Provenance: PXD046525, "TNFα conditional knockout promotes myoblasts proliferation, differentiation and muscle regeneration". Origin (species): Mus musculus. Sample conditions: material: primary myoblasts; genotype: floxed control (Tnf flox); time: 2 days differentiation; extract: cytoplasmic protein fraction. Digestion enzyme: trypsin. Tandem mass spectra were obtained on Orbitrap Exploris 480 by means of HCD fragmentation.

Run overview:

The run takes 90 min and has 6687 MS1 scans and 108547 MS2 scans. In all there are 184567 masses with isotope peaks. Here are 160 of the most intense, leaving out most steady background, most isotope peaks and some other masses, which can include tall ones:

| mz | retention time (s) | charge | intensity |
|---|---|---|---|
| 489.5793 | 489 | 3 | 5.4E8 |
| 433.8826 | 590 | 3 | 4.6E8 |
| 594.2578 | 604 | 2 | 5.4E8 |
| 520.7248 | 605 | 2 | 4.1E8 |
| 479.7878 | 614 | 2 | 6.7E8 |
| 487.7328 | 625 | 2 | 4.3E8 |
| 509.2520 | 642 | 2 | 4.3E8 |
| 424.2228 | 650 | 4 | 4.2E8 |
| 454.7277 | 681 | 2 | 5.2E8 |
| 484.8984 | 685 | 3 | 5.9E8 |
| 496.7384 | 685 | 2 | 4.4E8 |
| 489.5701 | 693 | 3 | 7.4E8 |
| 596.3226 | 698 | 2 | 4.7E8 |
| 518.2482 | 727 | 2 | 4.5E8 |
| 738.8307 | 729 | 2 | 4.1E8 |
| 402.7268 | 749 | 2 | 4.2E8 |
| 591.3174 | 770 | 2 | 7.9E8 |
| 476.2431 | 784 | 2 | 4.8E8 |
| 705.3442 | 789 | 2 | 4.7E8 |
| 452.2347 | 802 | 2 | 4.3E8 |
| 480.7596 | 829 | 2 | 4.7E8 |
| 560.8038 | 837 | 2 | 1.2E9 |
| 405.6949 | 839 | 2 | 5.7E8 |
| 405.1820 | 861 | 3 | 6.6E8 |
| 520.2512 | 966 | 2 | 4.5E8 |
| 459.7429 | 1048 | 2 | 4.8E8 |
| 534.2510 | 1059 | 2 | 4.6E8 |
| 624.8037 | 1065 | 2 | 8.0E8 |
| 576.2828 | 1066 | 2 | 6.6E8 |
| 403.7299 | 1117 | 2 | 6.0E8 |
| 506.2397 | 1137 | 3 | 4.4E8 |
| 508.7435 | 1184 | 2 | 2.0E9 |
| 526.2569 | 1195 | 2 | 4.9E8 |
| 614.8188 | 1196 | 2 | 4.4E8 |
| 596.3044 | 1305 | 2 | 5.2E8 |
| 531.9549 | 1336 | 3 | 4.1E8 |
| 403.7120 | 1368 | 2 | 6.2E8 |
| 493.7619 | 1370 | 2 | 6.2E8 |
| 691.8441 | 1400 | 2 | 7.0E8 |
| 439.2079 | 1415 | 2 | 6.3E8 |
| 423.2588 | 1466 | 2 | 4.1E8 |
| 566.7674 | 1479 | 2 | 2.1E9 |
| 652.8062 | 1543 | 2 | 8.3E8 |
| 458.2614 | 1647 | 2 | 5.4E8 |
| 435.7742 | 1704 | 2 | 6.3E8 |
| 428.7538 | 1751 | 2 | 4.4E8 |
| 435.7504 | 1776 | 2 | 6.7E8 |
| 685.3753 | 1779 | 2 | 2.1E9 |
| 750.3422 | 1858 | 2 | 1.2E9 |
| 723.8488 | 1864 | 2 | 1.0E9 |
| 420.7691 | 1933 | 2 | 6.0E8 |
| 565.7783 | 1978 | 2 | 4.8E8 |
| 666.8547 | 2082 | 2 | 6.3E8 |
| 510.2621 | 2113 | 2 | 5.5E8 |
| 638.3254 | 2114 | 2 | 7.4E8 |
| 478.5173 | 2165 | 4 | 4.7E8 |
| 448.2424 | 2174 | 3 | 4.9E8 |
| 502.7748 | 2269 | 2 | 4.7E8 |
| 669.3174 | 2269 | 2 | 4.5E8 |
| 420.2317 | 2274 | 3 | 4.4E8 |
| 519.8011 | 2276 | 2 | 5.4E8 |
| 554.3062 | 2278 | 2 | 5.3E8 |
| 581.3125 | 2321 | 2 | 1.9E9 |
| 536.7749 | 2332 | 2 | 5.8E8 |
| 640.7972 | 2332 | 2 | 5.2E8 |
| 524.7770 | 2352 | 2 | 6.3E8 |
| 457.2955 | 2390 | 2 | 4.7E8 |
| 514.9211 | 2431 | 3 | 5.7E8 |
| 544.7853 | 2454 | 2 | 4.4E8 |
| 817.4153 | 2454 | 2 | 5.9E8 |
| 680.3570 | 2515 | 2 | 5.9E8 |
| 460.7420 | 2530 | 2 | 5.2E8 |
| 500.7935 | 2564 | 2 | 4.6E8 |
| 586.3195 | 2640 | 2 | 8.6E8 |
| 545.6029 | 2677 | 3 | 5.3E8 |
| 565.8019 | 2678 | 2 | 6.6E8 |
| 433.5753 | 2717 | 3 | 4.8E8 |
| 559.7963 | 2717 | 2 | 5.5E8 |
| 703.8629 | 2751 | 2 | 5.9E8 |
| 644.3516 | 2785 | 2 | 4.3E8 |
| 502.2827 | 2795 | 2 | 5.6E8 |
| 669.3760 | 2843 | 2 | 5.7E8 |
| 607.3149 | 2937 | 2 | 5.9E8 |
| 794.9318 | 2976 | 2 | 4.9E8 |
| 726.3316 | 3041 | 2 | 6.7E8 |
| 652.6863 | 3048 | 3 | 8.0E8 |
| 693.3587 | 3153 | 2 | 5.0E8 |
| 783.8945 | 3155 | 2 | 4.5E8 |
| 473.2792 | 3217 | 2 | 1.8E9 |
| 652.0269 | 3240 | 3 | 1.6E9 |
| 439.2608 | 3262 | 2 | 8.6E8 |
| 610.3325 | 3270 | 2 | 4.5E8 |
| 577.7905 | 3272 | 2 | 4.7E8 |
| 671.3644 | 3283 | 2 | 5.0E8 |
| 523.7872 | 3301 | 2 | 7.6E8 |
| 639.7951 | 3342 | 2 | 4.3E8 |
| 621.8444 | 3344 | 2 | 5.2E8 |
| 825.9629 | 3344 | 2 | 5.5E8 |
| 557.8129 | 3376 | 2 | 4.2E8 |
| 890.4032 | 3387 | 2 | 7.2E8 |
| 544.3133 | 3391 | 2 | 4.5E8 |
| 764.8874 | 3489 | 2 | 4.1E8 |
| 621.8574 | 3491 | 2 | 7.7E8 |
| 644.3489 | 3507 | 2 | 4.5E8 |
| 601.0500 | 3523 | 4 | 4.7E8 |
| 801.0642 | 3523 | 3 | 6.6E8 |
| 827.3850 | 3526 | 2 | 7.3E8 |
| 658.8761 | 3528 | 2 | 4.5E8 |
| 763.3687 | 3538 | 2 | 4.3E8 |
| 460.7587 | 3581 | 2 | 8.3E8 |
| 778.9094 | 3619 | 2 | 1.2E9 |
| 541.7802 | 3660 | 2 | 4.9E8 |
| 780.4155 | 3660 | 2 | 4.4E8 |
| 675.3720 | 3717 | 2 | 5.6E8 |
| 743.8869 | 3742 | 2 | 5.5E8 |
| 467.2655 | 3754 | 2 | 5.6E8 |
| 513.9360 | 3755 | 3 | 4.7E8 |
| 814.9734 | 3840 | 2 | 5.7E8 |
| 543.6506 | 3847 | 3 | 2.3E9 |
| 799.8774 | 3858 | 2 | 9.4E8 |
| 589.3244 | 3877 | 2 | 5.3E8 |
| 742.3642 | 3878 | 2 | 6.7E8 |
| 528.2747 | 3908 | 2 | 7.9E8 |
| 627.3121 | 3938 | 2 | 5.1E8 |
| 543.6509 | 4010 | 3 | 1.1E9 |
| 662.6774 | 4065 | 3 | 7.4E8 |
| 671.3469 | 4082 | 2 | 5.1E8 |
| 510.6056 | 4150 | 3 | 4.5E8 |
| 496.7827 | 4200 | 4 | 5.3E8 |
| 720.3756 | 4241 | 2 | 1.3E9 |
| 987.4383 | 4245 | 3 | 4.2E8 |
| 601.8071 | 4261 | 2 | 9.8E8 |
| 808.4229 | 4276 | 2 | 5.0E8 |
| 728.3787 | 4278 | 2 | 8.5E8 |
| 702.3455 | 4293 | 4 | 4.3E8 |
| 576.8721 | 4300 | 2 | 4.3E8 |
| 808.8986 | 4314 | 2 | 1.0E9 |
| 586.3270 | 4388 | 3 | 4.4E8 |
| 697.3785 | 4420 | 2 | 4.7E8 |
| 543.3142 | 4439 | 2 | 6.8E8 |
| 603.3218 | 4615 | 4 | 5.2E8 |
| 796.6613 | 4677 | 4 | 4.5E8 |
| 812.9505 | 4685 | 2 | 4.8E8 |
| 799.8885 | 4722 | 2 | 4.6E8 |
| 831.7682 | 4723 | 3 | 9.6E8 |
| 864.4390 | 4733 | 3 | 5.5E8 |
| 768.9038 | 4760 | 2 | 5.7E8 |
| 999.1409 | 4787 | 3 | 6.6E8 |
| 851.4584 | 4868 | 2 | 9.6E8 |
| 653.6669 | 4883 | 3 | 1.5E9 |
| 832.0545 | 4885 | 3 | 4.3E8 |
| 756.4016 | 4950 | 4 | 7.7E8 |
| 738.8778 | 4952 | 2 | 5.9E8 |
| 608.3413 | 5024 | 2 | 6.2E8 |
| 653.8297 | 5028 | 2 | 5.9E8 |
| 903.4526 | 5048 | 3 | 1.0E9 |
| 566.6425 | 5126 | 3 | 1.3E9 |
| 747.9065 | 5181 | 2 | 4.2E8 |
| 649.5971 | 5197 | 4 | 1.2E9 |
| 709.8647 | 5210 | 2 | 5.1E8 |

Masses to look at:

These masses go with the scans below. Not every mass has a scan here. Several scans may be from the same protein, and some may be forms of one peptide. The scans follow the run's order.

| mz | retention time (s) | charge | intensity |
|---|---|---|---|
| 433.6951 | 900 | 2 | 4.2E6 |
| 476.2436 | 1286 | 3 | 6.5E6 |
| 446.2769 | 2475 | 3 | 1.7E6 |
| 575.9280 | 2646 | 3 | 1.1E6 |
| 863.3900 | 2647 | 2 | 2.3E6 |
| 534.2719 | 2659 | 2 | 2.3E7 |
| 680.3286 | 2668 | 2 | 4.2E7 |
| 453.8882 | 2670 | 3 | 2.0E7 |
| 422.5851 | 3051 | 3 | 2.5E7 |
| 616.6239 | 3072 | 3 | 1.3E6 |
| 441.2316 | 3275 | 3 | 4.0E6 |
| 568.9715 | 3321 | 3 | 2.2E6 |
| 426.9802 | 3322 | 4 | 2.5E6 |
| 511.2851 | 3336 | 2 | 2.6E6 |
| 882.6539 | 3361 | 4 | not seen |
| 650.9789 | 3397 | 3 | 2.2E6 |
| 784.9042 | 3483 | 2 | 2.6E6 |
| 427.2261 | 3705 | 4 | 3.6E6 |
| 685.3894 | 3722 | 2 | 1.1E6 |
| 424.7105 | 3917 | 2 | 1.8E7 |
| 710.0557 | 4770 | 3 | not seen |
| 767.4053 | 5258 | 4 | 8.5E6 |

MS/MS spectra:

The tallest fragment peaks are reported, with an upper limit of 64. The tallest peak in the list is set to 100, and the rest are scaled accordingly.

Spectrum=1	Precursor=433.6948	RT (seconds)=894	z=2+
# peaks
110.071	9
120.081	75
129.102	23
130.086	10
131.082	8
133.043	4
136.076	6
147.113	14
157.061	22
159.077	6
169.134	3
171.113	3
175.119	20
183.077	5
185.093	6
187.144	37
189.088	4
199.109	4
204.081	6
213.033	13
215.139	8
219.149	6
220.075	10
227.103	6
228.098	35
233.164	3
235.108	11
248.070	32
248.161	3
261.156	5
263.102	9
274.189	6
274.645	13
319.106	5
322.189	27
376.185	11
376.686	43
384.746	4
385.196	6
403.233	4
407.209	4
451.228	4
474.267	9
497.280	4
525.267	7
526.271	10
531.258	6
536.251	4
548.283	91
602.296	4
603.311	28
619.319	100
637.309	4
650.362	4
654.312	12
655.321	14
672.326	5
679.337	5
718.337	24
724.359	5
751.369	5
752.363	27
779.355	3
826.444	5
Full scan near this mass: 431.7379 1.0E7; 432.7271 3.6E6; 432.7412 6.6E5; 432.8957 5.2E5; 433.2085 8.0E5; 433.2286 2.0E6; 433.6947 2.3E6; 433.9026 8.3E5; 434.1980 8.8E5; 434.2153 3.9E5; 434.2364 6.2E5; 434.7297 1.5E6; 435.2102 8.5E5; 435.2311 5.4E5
Interpretation: SC[+57.0215]APEFR, almost certain
From: EGF domain-specific O-linked N-acetylglucosamine transferase (Eogt, Q8BYW9)
Annotated peaks:
y5: 619.319
y4: 548.283
immonium F: 120.081
b2: 248.070
y2: 322.189
y1: 175.119
y4²⁺: 274.645
a2: 220.075
y4-NH3: 531.258
int PE: 227.103
b3: 319.106
y5-NH3: 602.296
immonium C(cam): 133.043
y3: 451.228
int PE-CO: 199.109
y6: 779.355

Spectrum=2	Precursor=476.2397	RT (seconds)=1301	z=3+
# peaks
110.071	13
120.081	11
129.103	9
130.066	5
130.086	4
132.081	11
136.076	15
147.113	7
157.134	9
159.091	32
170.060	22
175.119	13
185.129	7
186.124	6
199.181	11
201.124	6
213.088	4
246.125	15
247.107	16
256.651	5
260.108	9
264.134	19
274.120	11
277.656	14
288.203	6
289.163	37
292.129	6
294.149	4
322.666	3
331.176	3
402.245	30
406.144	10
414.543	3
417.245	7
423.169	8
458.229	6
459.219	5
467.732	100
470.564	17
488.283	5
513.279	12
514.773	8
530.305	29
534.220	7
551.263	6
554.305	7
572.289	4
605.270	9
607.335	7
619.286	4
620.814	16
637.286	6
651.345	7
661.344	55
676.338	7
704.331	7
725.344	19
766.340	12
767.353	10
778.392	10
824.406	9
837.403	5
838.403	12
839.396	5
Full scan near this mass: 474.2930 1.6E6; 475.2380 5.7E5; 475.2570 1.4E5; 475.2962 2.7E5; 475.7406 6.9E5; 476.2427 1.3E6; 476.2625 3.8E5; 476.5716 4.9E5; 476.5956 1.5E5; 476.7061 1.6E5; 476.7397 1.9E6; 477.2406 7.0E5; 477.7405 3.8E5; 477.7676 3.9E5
Interpretation: WPDLHSHHELR, almost certain
From: Mothers against decapentaplegic homolog 3 (Smad3, Q8BUN5)
Annotated peaks:
immonium W: 159.091
p-NH3³⁺: 470.564
y10²⁺: 620.814
y4²⁺: 277.656
immonium H: 110.071
y1: 175.119
y6: 778.392
y8²⁺: 514.773
y3: 417.245
y4: 554.305
y7²⁺: 458.229
y2: 288.203
y9²⁺: 572.289
Probable co-eluting peptide: QYMQLGGR, charge 2, m/z 476.74; its peaks: y3 289.163, b2 292.129, y4 402.245, b3 423.169, y5 530.305, y6 661.344, y7 824.406

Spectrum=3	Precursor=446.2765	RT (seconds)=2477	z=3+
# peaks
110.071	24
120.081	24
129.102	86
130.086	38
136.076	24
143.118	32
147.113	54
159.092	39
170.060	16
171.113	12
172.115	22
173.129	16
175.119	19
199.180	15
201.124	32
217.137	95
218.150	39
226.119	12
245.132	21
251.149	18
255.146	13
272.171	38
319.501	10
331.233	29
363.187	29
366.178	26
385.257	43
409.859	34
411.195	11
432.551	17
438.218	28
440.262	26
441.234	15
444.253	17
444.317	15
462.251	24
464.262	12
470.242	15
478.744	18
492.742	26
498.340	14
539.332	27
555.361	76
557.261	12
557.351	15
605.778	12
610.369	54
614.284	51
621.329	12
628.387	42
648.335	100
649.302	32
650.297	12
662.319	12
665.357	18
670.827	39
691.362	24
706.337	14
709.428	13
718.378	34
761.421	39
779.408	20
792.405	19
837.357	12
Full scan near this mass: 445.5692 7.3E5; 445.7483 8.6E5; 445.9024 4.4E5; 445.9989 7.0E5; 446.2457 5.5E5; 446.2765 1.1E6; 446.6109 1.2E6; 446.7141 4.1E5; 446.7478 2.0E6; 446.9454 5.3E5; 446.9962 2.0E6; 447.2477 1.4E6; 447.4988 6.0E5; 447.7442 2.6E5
Interpretation: KVLCLAVAVGHVK, almost certain
From: Large ribosomal subunit protein uL1 (Rpl10a, P53026)
Annotated peaks:
y1-H2O: 129.102
y6: 610.369
y1: 147.113
b6: 628.387
y1-NH3: 130.086
y5: 539.332
y4: 440.262
immonium H: 110.071
b5: 557.351

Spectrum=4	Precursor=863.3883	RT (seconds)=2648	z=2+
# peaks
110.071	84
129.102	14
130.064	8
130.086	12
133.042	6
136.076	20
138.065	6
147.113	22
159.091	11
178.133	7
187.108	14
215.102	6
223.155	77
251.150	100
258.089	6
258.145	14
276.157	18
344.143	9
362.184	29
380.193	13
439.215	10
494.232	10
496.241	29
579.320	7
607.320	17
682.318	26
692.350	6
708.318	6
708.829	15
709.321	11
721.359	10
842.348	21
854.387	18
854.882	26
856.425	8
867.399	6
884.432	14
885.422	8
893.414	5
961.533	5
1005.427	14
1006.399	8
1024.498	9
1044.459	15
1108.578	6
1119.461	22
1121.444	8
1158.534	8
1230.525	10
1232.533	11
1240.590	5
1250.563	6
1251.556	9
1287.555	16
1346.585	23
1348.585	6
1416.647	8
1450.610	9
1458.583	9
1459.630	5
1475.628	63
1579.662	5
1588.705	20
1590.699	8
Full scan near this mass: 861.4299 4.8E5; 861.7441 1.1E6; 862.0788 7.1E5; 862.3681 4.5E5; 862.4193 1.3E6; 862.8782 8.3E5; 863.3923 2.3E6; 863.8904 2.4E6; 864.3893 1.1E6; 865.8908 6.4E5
Interpretation: HLENLNYC[+57.0215]WGYEK, almost certain
From: EGF domain-specific O-linked N-acetylglucosamine transferase (Eogt, Q8BYW9)
Annotated peaks:
b2: 251.150
immonium H: 110.071
a2: 223.155
y11: 1475.628
y4: 496.241
b3-H2O: 362.184
p-NH3²⁺: 854.882
y5: 682.318
y10: 1346.585
y8: 1119.461
y1: 147.113
y6: 842.348
y12: 1588.705
immonium Y: 136.076
p-H2O²⁺: 854.387
y2: 276.157
b5: 607.320
b10: 1287.555
b8: 1044.459
y1-H2O: 129.102
y2-H2O: 258.145
b7: 884.432
y7: 1005.427
b3: 380.193
y1-NH3: 130.086
y9: 1232.533
immonium W: 159.091
y3: 439.215
b6: 721.359
b9: 1230.525
b4: 494.232
y11-NH3: 1458.583
b11: 1450.610
immonium C(cam): 133.042
b7-NH3: 867.399
b12: 1579.662

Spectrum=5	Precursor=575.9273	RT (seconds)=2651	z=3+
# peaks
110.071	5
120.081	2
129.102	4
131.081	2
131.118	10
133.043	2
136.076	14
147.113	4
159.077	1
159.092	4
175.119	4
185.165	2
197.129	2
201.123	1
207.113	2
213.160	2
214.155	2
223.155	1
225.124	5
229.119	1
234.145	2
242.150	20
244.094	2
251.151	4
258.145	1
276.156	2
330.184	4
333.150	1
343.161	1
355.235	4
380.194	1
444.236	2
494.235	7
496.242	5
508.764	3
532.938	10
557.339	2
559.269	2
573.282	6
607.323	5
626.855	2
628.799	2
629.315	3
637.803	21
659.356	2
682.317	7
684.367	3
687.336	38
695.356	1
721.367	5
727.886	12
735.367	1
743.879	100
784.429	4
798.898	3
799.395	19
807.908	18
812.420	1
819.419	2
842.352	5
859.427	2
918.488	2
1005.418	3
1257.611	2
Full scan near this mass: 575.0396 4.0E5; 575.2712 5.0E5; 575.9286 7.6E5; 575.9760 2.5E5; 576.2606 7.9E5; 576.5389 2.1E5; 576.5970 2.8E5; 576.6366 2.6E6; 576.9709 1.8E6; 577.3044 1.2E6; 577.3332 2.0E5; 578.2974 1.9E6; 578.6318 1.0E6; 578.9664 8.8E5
Same neutral mass as scan 4, at another charge and at about the same time. The peaks in common include that scan's b5, b6, y1, y2, y4, y5, y6 and y7.
Interpretation: HLENLNYC[+57.0215]WGYEK, almost certain
From: EGF domain-specific O-linked N-acetylglucosamine transferase (Eogt, Q8BYW9)
Annotated peaks:
immonium Y: 136.076
b4: 494.235
y5: 682.317
b5: 607.323
y6: 842.352
b6: 721.367
y4: 496.242
immonium H: 110.071
y1-H2O: 129.102
immonium W: 159.092
y1: 147.113
b2: 251.151
y7: 1005.418
y2: 276.156
immonium C(cam): 133.043
y2-H2O: 258.145
b3: 380.194
y5-NH3²⁺: 333.150
a2: 223.155

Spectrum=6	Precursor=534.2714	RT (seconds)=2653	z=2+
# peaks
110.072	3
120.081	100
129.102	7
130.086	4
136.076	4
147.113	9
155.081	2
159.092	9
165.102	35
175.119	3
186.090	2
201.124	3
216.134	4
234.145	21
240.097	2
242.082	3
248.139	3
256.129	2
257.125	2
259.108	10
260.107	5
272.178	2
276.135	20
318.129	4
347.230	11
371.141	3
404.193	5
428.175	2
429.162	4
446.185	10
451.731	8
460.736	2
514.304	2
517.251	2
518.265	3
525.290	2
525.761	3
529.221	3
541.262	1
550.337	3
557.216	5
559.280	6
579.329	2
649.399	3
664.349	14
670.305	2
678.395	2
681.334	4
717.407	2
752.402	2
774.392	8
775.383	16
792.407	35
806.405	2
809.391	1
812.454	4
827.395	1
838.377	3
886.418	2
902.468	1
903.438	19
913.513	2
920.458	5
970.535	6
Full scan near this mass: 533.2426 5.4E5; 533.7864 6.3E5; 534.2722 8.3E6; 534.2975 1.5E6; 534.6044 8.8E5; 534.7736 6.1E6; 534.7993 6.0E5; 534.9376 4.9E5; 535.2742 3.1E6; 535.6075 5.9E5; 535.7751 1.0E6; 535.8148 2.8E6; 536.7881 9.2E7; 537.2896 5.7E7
Interpretation: FQQMWISK, almost certain
From: Actin, cytoplasmic 2 (Actg1, P63260) (or a close relative)
Annotated peaks:
immonium F: 120.081
y6: 792.407
y2: 234.145
b2: 276.135
y7-NH3: 903.438
y6-NH3: 775.383
y5: 664.349
y3: 347.230
int QMW: 446.185
b2-NH3: 259.108
immonium W: 159.092
y1: 147.113
y7-H2O²⁺: 451.731
y6-H2O: 774.392
y1-H2O: 129.102
int QM: 260.107
y7: 920.458
b3: 404.193
y1-NH3: 130.086
y2-H2O: 216.134
int MW: 318.129
p-NH3²⁺: 525.761
int IS: 201.124
a2: 248.139
int QQ: 257.125
y7²⁺: 460.736

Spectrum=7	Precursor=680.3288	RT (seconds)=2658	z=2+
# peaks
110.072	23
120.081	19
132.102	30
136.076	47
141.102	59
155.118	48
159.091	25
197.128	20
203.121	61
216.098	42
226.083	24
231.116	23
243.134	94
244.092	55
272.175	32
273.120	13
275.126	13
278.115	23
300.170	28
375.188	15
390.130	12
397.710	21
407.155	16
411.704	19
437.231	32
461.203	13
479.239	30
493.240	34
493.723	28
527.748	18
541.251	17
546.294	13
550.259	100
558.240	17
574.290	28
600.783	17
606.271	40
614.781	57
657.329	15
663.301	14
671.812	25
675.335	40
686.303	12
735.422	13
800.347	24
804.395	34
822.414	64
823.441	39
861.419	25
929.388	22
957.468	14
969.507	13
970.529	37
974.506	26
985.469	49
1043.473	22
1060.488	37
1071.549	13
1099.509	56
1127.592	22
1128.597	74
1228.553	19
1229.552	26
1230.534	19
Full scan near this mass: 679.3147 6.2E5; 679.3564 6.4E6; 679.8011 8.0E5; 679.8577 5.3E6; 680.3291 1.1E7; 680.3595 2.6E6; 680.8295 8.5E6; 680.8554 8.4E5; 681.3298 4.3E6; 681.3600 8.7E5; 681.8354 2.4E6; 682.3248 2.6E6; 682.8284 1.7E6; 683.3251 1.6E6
Interpretation: IWHHTFYNEL, almost certain
From: Actin, cytoplasmic 2 (Actg1, P63260) (or a close relative)
Annotated peaks:
b8²⁺: 550.259
y2-H2O: 243.134
b6: 822.414
b9²⁺: 614.781
b8: 1099.509
int NE: 244.092
b7: 985.469
immonium Y: 136.076
int NE-CO: 216.098
b9-NH3²⁺: 606.271
b5: 675.335
y8: 1060.488
b6-H2O: 804.395
b7²⁺: 493.240
a2: 272.175
b3: 437.231
y1: 132.102
b2: 300.170
b4: 574.290
y9-NH3: 1229.552
immonium W: 159.091
p-NH3²⁺: 671.812
int NE-H2O: 226.083
int YN: 278.115
immonium H: 110.072
y8-NH3: 1043.473
b6²⁺: 411.704
b9: 1228.553
immonium F: 120.081
b8-H2O²⁺: 541.251
int YNE: 407.155
y3: 375.188
b5-H2O: 657.329
a7: 957.468
int WHH: 461.203
a4: 546.294
int HH: 275.126

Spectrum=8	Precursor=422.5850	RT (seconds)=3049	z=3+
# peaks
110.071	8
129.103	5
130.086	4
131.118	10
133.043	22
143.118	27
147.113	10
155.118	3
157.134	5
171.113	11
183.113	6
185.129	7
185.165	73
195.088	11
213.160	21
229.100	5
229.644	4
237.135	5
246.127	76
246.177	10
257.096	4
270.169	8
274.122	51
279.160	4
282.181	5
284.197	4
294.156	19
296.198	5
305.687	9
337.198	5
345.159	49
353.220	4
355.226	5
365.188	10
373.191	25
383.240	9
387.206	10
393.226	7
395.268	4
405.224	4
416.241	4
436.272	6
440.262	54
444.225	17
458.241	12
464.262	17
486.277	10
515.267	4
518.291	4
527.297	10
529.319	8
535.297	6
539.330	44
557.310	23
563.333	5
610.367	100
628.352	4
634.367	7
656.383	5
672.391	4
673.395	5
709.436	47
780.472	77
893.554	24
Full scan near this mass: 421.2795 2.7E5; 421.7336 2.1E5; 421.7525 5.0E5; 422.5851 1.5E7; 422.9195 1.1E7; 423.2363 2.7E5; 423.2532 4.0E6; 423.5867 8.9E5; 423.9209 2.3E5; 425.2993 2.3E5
Against scan 3, this peptide measures about 71.07 Da lighter. The peaks in common include scan 3's y1, y4, y5 and y6. Shifted by that mass: scan 3's b5 to 486.277 (b4 here), b6 to 557.310 (b5 here).
Interpretation: VLC[+57.0215]LAVAVGHVK, almost certain
From: Large ribosomal subunit protein uL1 (Rpl10a, P53026)
Annotated peaks:
y6: 610.367
y8: 780.472
int LC[+57.0215]-CO: 246.127
a2: 185.165
y4: 440.262
int LC[+57.0215]: 274.122
int C[+57.0215]LA: 345.159
y7: 709.436
y5: 539.330
int AV-CO: 143.118
b3: 373.191
y9: 893.554
b5: 557.310
immonium C(cam): 133.043
b2: 213.160
int VGH: 294.156
int C[+57.0215]LAV: 444.225
int LC[+57.0215]LA: 458.241
int AV: 171.113
int GH: 195.088
y1: 147.113
int LC[+57.0215]L: 387.206
y10²⁺: 527.297
b4: 486.277
y3: 383.240
y6²⁺: 305.687
a5: 529.319
y5²⁺: 270.169
immonium H: 110.071
int VGHV: 393.226
int LA: 185.129
y7²⁺: 355.226
b6: 656.383
int HV: 237.135
y1-H2O: 129.103
int LA-CO: 157.134
int LAV: 284.197
y1-NH3: 130.086

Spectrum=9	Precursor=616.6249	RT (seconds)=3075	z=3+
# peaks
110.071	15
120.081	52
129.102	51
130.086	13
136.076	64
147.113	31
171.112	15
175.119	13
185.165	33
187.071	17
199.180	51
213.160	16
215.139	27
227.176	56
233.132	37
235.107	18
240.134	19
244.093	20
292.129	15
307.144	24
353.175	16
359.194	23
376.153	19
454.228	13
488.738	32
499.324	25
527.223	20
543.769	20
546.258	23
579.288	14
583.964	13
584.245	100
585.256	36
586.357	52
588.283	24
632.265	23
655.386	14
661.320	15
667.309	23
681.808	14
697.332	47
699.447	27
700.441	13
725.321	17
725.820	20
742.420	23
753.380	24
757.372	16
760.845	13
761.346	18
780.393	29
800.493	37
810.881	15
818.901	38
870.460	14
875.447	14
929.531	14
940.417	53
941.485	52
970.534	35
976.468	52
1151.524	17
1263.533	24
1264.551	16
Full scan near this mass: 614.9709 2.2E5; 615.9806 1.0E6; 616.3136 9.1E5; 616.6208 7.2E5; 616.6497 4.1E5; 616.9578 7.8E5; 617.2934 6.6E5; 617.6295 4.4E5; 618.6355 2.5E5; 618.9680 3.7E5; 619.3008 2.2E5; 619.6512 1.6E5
Interpretation: FKEDFLQGGEIGGYC[+57.0215]K, almost certain
From: EGF domain-specific O-linked N-acetylglucosamine transferase (Eogt, Q8BYW9)
Annotated peaks:
y5: 584.245
immonium Y: 136.076
y9: 940.417
immonium F: 120.081
y1-H2O: 129.102
y6: 697.332
y1: 147.113
b6: 780.393
y2: 307.144
b5: 667.309
y4: 527.223
int GGE: 244.093
b10: 1151.524
b12²⁺: 661.320
y1-NH3: 130.086

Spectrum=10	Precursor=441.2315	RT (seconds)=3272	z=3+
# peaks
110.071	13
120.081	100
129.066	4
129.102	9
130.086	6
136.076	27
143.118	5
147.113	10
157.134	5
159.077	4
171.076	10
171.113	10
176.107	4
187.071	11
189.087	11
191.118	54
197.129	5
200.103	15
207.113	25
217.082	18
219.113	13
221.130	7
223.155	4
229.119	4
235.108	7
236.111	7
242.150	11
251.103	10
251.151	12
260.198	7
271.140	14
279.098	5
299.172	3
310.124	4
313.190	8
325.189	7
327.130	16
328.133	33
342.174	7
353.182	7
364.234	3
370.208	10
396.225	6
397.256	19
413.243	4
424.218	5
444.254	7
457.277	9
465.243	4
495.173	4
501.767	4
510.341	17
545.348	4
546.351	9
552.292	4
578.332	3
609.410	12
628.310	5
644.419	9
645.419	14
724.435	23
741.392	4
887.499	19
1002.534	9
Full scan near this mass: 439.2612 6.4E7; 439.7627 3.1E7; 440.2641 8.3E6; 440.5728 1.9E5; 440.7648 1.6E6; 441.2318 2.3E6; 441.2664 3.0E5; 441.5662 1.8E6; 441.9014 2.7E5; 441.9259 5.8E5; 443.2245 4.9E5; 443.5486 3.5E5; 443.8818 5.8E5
Interpretation: AFTDYDVIHLK, almost certain
From: EGF domain-specific O-linked N-acetylglucosamine transferase (Eogt, Q8BYW9)
Annotated peaks:
immonium F: 120.081
a2: 191.118
immonium Y: 136.076
y6: 724.435
y3: 397.256
y7: 887.499
int TD: 217.082
y4: 510.341
b2: 219.113
immonium H: 110.071
y5: 609.410
int IH: 251.151
int TD-CO: 189.087
y1: 147.113
int DY-CO: 251.103
y8: 1002.534
y1-H2O: 129.102
y2: 260.198
y7²⁺: 444.254
y1-NH3: 130.086
int DY: 279.098
y9²⁺: 552.292
int TDYD: 495.173
int DVIH: 465.243
y8²⁺: 501.767
int IH-CO: 223.155
int IHL: 364.234

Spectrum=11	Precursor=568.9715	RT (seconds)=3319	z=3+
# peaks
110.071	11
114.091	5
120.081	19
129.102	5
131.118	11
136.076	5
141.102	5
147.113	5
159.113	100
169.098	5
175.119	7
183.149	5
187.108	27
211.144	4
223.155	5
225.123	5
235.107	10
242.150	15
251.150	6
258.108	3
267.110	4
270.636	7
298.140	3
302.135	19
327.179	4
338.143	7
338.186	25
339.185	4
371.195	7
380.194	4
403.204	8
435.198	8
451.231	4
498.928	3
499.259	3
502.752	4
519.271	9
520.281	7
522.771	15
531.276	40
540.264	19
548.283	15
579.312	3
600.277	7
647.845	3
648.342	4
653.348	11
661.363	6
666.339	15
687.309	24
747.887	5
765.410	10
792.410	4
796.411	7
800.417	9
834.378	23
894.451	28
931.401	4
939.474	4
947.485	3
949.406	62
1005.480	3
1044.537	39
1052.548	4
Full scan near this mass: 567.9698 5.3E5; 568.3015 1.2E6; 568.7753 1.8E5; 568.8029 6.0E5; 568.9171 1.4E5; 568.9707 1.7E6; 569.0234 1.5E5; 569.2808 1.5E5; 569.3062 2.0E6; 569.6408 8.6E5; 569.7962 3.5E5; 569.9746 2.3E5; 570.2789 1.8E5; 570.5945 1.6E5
Interpretation: LPAEHIPFFLHNNR, almost certain
From: EGF domain-specific O-linked N-acetylglucosamine transferase (Eogt, Q8BYW9)
Annotated peaks:
y13³⁺: 531.276
y8: 1044.537
y4: 540.264
immonium F: 120.081
y8²⁺: 522.771
b5: 548.283
immonium H: 110.071
y5: 653.348
y6: 800.417
y3: 403.204
int PAEH: 435.198
y13²⁺: 796.411
int AEH: 338.143
y4²⁺: 270.636
y1: 175.119
b6: 661.363
y12²⁺: 747.887
a2: 183.149
b2: 211.144
b9: 1052.548
int AEHI: 451.231
int EHI: 380.194
y5²⁺: 327.179
y10²⁺ M+1: 648.342
y9²⁺: 579.312
y12³⁺ M+1: 499.259
y10²⁺: 647.845
y7: 947.485
y12³⁺: 498.928
int PAE: 298.140

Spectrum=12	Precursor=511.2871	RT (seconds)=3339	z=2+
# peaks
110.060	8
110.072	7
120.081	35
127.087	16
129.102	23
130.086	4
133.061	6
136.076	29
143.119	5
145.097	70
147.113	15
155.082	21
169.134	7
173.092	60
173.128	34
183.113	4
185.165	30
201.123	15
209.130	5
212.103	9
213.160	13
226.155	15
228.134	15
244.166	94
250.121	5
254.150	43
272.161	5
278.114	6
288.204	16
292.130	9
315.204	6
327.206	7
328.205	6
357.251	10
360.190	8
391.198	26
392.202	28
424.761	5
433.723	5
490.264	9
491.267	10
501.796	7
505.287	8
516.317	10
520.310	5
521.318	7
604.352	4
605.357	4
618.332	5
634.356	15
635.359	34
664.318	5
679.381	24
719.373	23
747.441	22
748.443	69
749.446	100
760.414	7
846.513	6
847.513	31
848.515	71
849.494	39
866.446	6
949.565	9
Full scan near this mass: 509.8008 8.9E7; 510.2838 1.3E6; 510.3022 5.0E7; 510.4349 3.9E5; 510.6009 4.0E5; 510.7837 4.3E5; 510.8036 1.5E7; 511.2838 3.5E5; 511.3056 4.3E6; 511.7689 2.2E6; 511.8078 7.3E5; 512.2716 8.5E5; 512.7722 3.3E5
Interpretation: ATGLYLDLR, almost certain
From: EGF domain-specific O-linked N-acetylglucosamine transferase (Eogt, Q8BYW9)
Annotated peaks:
a2: 145.097
b2: 173.092
y7: 849.494
immonium Y: 136.076
y5: 679.381
b2-H2O: 155.082
y2: 288.204
y4: 516.317
b3-H2O: 212.103
Probable co-eluting peptide: ATVLNYLPK, charge 2, m/z 509.80; its peaks: y1 147.113, y2 244.166, b3 272.161, y3 357.251, y5 634.356, y6 747.441, y7 846.513

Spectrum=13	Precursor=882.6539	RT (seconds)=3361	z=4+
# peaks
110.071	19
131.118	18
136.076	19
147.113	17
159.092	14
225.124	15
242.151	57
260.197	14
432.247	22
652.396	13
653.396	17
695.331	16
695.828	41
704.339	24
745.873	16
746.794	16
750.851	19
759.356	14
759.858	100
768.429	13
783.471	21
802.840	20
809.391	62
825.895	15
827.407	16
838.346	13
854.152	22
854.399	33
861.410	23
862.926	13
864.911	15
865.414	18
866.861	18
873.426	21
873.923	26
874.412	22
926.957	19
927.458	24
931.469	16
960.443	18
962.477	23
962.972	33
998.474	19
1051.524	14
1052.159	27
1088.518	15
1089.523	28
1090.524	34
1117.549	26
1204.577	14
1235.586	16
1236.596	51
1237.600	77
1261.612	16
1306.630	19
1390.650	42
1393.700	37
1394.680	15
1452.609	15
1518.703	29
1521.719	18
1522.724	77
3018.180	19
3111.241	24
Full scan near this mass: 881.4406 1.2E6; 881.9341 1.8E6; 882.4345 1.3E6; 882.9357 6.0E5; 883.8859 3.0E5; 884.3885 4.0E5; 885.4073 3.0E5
Interpretation: DPYC[+57.0215]LSYHC[+57.0215]ASHLAGAAAASASC[+57.0215]AHDPAAAAAALK, highly likely
From: Zinc finger protein 503 (Znf503, Q7TMA2)
Annotated peaks:
y27-H2O²⁺: 1237.600
int LAG: 242.151
y22²⁺ M+1: 962.972
y19-NH3²⁺: 854.399
y21²⁺ M+1: 927.458
y15-NH3²⁺: 704.339
y22²⁺: 962.477
y9: 783.471
b13²⁺: 802.840
immonium H: 110.071
immonium Y: 136.076
y21²⁺: 926.957
y28-NH3²⁺: 1306.630
b15²⁺: 866.861
y30³⁺: 960.443
y1: 147.113
y18²⁺: 827.407
y2: 260.197
b14²⁺: 838.346
y19²⁺: 862.926

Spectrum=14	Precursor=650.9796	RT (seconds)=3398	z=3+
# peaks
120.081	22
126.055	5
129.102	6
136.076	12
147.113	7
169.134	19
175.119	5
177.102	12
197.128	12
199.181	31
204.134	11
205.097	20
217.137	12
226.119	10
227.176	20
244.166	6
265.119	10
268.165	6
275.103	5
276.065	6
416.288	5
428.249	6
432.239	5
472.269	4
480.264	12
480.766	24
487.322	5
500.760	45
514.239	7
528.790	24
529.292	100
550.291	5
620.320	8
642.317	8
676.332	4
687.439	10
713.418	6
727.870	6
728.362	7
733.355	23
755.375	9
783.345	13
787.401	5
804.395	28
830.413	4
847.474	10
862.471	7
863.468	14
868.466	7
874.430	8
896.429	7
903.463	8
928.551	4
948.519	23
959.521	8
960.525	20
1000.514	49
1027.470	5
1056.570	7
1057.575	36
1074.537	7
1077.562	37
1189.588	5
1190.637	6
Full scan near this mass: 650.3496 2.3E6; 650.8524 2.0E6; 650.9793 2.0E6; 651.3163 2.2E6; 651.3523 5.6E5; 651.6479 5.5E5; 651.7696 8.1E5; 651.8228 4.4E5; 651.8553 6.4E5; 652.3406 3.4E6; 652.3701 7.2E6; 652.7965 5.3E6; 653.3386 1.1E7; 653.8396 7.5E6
Interpretation: EYGFSQEEILQLHSDR, highly likely
From: Alpha-methylacyl-CoA racemase (Amacr, O09174)
Annotated peaks:
immonium F: 120.081
immonium Y: 136.076
a2: 265.119
y6: 755.375
y10²⁺: 620.320
y7: 868.466
y4: 514.239
y12²⁺: 727.870
y1: 175.119
b2-H2O: 275.103

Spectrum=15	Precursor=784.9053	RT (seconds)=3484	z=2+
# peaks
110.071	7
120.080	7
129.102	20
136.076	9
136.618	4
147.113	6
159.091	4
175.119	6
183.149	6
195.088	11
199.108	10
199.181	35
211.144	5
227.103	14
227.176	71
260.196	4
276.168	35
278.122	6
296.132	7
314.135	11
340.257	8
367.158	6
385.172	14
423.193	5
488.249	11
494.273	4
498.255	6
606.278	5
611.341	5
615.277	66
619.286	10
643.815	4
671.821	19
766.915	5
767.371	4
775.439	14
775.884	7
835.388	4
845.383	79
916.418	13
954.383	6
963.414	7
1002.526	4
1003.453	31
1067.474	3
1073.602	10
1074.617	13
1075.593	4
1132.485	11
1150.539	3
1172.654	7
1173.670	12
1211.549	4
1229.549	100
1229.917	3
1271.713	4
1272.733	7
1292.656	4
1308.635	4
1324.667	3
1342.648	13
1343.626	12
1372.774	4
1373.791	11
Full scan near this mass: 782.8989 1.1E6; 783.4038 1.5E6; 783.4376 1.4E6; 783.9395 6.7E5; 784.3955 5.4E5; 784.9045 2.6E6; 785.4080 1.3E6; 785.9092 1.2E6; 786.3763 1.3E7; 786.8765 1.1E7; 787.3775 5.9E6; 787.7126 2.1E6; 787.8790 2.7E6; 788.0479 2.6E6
Interpretation: IILPESAPEMPDTR, almost certain
From: Isoform 2 of A-kinase anchor protein 13 (Akap13, E9Q394-2) (or a close relative)
Annotated peaks:
y11: 1229.549
y7: 845.383
b2: 227.176
y11²⁺: 615.277
a2: 199.181
y2: 276.168
y9: 1003.453
y12²⁺: 671.821
int PE: 227.103
int PESA: 385.172
y8: 916.418
y12: 1342.648
y4: 488.249
y10: 1132.485
int PES: 314.135
y5: 619.286
int PE-CO: 199.108
b3: 340.257
y1: 175.119
int LP-CO: 183.149
int LP: 211.144
y11-H2O²⁺: 606.278
y7²⁺: 423.193
y11-H2O: 1211.549

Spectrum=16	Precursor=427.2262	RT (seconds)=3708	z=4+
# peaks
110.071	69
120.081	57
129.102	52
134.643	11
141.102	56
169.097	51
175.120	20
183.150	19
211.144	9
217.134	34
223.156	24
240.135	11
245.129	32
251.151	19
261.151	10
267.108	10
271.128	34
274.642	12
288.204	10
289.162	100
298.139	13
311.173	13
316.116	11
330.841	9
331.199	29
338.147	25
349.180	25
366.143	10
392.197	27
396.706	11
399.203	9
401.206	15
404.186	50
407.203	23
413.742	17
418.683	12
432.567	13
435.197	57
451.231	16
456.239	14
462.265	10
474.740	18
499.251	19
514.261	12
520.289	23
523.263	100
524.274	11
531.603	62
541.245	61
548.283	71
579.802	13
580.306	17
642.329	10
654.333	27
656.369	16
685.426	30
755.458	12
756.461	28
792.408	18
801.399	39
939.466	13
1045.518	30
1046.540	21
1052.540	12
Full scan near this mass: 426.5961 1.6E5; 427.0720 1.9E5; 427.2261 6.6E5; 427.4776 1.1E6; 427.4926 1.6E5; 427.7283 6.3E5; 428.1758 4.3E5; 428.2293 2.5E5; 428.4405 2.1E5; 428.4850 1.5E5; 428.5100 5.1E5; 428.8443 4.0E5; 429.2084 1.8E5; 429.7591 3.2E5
Compared with scan 11, the neutral mass is about 0.98 Da heavier. Shared peaks include scan 11's b2, b5, b9 and y1. Moved by the same mass, divided by the ion's charge: that scan's y3 to 404.186, y4 to 541.245, y4²⁺ to 271.128, y5 to 654.333, y6 to 801.399.
Interpretation: LPAEHIPFFLHN[+0.9840]NR, highly likely
From: EGF domain-specific O-linked N-acetylglucosamine transferase (Eogt, Q8BYW9)
Annotated peaks:
y8²⁺: 523.263
y2: 289.162
b5: 548.283
immonium H: 110.071
y13³⁺: 531.603
y4: 541.245
int PAEH: 435.197
immonium F: 120.081
int PA-CO: 141.102
int PA: 169.097
y3: 404.186
y6: 801.399
y4²⁺: 271.128
int PF-CO: 217.134
int PF: 245.129
y8: 1045.518
y5: 654.333
int PFF: 392.197
int AEH: 338.147
y8³⁺: 349.180
int HI-CO: 223.156
a5: 520.289
y1: 175.120
a2: 183.150
int HI: 251.151
y12³⁺: 499.251
y7²⁺: 474.740
y9²⁺ M+1: 580.306
int AEHI: 451.231
y6²⁺: 401.206
y10³⁺: 432.567
y9²⁺: 579.802
int PAE: 298.139
b9: 1052.540
b5²⁺: 274.642
int EH: 267.108
b2: 211.144

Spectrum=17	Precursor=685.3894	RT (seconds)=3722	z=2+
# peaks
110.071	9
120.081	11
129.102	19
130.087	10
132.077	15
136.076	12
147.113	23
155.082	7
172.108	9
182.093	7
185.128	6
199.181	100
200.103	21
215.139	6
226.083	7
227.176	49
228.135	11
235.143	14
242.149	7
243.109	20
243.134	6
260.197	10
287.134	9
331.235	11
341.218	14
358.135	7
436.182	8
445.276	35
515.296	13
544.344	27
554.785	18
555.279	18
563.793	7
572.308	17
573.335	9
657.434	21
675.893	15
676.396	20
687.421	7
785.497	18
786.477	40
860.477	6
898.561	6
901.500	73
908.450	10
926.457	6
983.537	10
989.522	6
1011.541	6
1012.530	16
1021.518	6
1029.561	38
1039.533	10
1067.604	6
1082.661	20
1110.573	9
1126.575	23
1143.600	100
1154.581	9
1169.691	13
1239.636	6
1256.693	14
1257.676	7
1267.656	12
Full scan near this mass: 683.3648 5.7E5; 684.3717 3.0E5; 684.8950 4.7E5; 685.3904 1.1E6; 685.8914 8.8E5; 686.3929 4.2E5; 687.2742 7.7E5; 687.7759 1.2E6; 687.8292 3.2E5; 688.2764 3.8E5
Interpretation: ILNQDELVNALK, almost certain
From: EGF domain-specific O-linked N-acetylglucosamine transferase (Eogt, Q8BYW9)
Annotated peaks:
y10: 1143.600
a2: 199.181
y8: 901.500
b2: 227.176
y7: 786.477
y9: 1029.561
y4: 445.276
y5: 544.344
y10-NH3: 1126.575
y1: 147.113
y6: 657.434
p-H2O²⁺: 676.396
int NQ: 243.109
y1-H2O: 129.102
y10²⁺: 572.308
y9-NH3: 1012.530
y11: 1256.693
b3: 341.218
int LN: 228.135
y3: 331.235
y1-NH3: 130.087
y2: 260.197
b9: 1039.533
b10: 1110.573
y10-NH3²⁺: 563.793
int NQD: 358.135
b9-H2O: 1021.518
int EL: 243.134
int EL-CO: 215.139
int AL: 185.128
y9-H2O: 1011.541
Probable co-eluting peptide: QASPSIVIALAGNK, charge 2, m/z 684.90; its peaks: b2 200.103, b3 287.134, y6 573.335, y11 1082.661, y12 1169.691

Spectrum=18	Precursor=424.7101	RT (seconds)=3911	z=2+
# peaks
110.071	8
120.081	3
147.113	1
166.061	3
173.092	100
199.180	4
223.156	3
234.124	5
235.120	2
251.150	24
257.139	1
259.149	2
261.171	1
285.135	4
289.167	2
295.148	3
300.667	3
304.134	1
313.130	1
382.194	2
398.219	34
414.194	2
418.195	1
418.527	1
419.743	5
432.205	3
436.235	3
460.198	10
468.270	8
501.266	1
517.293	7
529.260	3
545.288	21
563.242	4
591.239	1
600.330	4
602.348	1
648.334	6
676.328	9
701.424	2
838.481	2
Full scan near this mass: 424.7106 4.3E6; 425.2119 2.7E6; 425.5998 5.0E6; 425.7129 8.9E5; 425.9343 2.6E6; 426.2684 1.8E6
Interpretation: unassigned

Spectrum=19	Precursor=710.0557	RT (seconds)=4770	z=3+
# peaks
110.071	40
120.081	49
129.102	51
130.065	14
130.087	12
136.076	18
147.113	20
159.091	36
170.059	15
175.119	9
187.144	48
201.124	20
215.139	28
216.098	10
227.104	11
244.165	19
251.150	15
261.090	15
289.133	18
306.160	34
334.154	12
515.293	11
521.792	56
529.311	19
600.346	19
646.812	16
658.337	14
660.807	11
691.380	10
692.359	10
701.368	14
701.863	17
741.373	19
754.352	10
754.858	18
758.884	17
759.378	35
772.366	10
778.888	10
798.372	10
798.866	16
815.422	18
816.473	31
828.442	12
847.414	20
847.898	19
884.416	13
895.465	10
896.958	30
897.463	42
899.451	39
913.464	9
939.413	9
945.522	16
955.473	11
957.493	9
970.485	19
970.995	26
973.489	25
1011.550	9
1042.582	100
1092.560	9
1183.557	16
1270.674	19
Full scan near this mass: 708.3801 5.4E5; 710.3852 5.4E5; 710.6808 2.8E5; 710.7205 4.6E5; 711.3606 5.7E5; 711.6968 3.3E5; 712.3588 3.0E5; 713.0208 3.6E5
Interpretation: TILSN[+0.9840]QTVDIPENVEITLK, highly likely or TILSNQ[+0.9840]TVDIPENVEITLK, less likely
The peaks do not settle the modification site.
From: Large ribosomal subunit protein uL6 (Rpl9, P51410)
Annotated peaks (best match):
y9: 1042.582
y9²⁺: 521.792
y1-H2O: 129.102
a2: 187.144
b7: 759.378
y7: 816.473
b2: 215.139
b9: 973.489
y1: 147.113
b7-H2O: 741.373
y11: 1270.674
y8: 945.522
b6: 658.337
y1-NH3: 130.087
b9-H2O: 955.473
y17²⁺: 957.493

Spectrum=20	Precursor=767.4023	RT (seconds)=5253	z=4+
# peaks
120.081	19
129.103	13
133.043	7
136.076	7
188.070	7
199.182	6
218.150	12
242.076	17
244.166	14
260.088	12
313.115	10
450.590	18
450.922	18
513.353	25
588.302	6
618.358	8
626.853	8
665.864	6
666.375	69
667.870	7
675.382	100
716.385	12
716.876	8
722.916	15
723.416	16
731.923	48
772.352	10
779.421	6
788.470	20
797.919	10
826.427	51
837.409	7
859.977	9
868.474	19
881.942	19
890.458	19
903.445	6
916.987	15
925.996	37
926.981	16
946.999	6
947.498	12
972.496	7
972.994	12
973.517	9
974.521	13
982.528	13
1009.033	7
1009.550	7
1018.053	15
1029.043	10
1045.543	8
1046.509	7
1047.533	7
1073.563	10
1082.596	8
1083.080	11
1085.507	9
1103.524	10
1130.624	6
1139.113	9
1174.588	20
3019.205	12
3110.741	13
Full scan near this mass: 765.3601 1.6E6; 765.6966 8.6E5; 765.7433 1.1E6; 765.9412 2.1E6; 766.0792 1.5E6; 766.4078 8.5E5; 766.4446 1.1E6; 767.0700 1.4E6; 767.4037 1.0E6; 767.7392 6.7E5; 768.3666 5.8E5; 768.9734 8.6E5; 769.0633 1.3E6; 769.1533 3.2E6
Interpretation: KSPLQSWFAELQGYTQLNFRPIEDAK, highly likely
From: EGF domain-specific O-linked N-acetylglucosamine transferase (Eogt, Q8BYW9)
Annotated peaks:
y14²⁺: 826.427
b10: 1174.588
y15-NH3²⁺: 881.942
immonium F: 120.081
y15²⁺: 890.458
y1-H2O: 129.103
b8: 974.521
y12²⁺: 716.385
y2: 218.150
y16²⁺ M+1: 947.498
y13²⁺: 797.919
b9: 1045.543
b18²⁺: 1046.509
immonium Y: 136.076
y16²⁺: 946.999
y11²⁺: 665.864

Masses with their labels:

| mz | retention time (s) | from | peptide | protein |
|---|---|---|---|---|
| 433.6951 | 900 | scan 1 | SC[+57.0215]APEFR | Eogt |
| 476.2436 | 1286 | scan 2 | WPDLHSHHELR | Smad3 |
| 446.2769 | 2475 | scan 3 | KVLCLAVAVGHVK | Rpl10a |
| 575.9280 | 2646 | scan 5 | HLENLNYC[+57.0215]WGYEK | Eogt |
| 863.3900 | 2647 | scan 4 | HLENLNYC[+57.0215]WGYEK | Eogt |
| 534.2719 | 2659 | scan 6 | FQQMWISK | Actg1 (or a close relative) |
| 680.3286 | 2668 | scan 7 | IWHHTFYNEL | Actg1 (or a close relative) |
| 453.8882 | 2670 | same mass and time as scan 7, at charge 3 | IWHHTFYNEL | Actg1 (or a close relative) |
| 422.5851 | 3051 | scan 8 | VLC[+57.0215]LAVAVGHVK | Rpl10a |
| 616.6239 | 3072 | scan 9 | FKEDFLQGGEIGGYC[+57.0215]K | Eogt |
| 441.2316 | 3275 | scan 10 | AFTDYDVIHLK | Eogt |
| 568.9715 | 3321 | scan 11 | LPAEHIPFFLHNNR | Eogt |
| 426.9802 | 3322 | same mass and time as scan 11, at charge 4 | LPAEHIPFFLHNNR | Eogt |
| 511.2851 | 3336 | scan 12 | ATGLYLDLR | Eogt |
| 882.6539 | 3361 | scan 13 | DPYC[+57.0215]LSYHC[+57.0215]ASHLAGAAAASASC[+57.0215]AHDPAAAAAALK | Znf503 |
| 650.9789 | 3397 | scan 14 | EYGFSQEEILQLHSDR | Amacr |
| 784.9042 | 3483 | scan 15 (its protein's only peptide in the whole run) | IILPESAPEMPDTR | Akap13 (or a close relative) (rests on one peptide) |
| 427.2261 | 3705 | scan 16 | LPAEHIPFFLHN[+0.9840]NR | Eogt |
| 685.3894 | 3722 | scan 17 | ILNQDELVNALK | Eogt |
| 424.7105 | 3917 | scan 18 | not assigned | - |
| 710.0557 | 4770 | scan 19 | TILSN[+0.9840]QTVDIPENVEITLK (site uncertain) | Rpl9 |
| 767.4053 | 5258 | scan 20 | KSPLQSWFAELQGYTQLNFRPIEDAK | Eogt |

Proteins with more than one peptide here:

- Scans 1, 4, 5, 9, 10, 11, 12, 16, 17 and 20: 8 peptides of EGF domain-specific O-linked N-acetylglucosamine transferase (Eogt, Q8BYW9). These scans cover residues 42-55, 72-91, 156-164, 173-188, 201-226, 292-302 and 379-390 of its 527 residues.
- Scans 3 and 8: 2 peptides of Large ribosomal subunit protein uL1 (Rpl10a, P53026). These scans cover residues 161-173 of its 217 residues.
- Scans 6 and 7: 2 peptides of Actin, cytoplasmic 2 (Actg1, P63260). These scans cover residues 85-94 and 352-359 of its 375 residues. Each could also come from a close relative.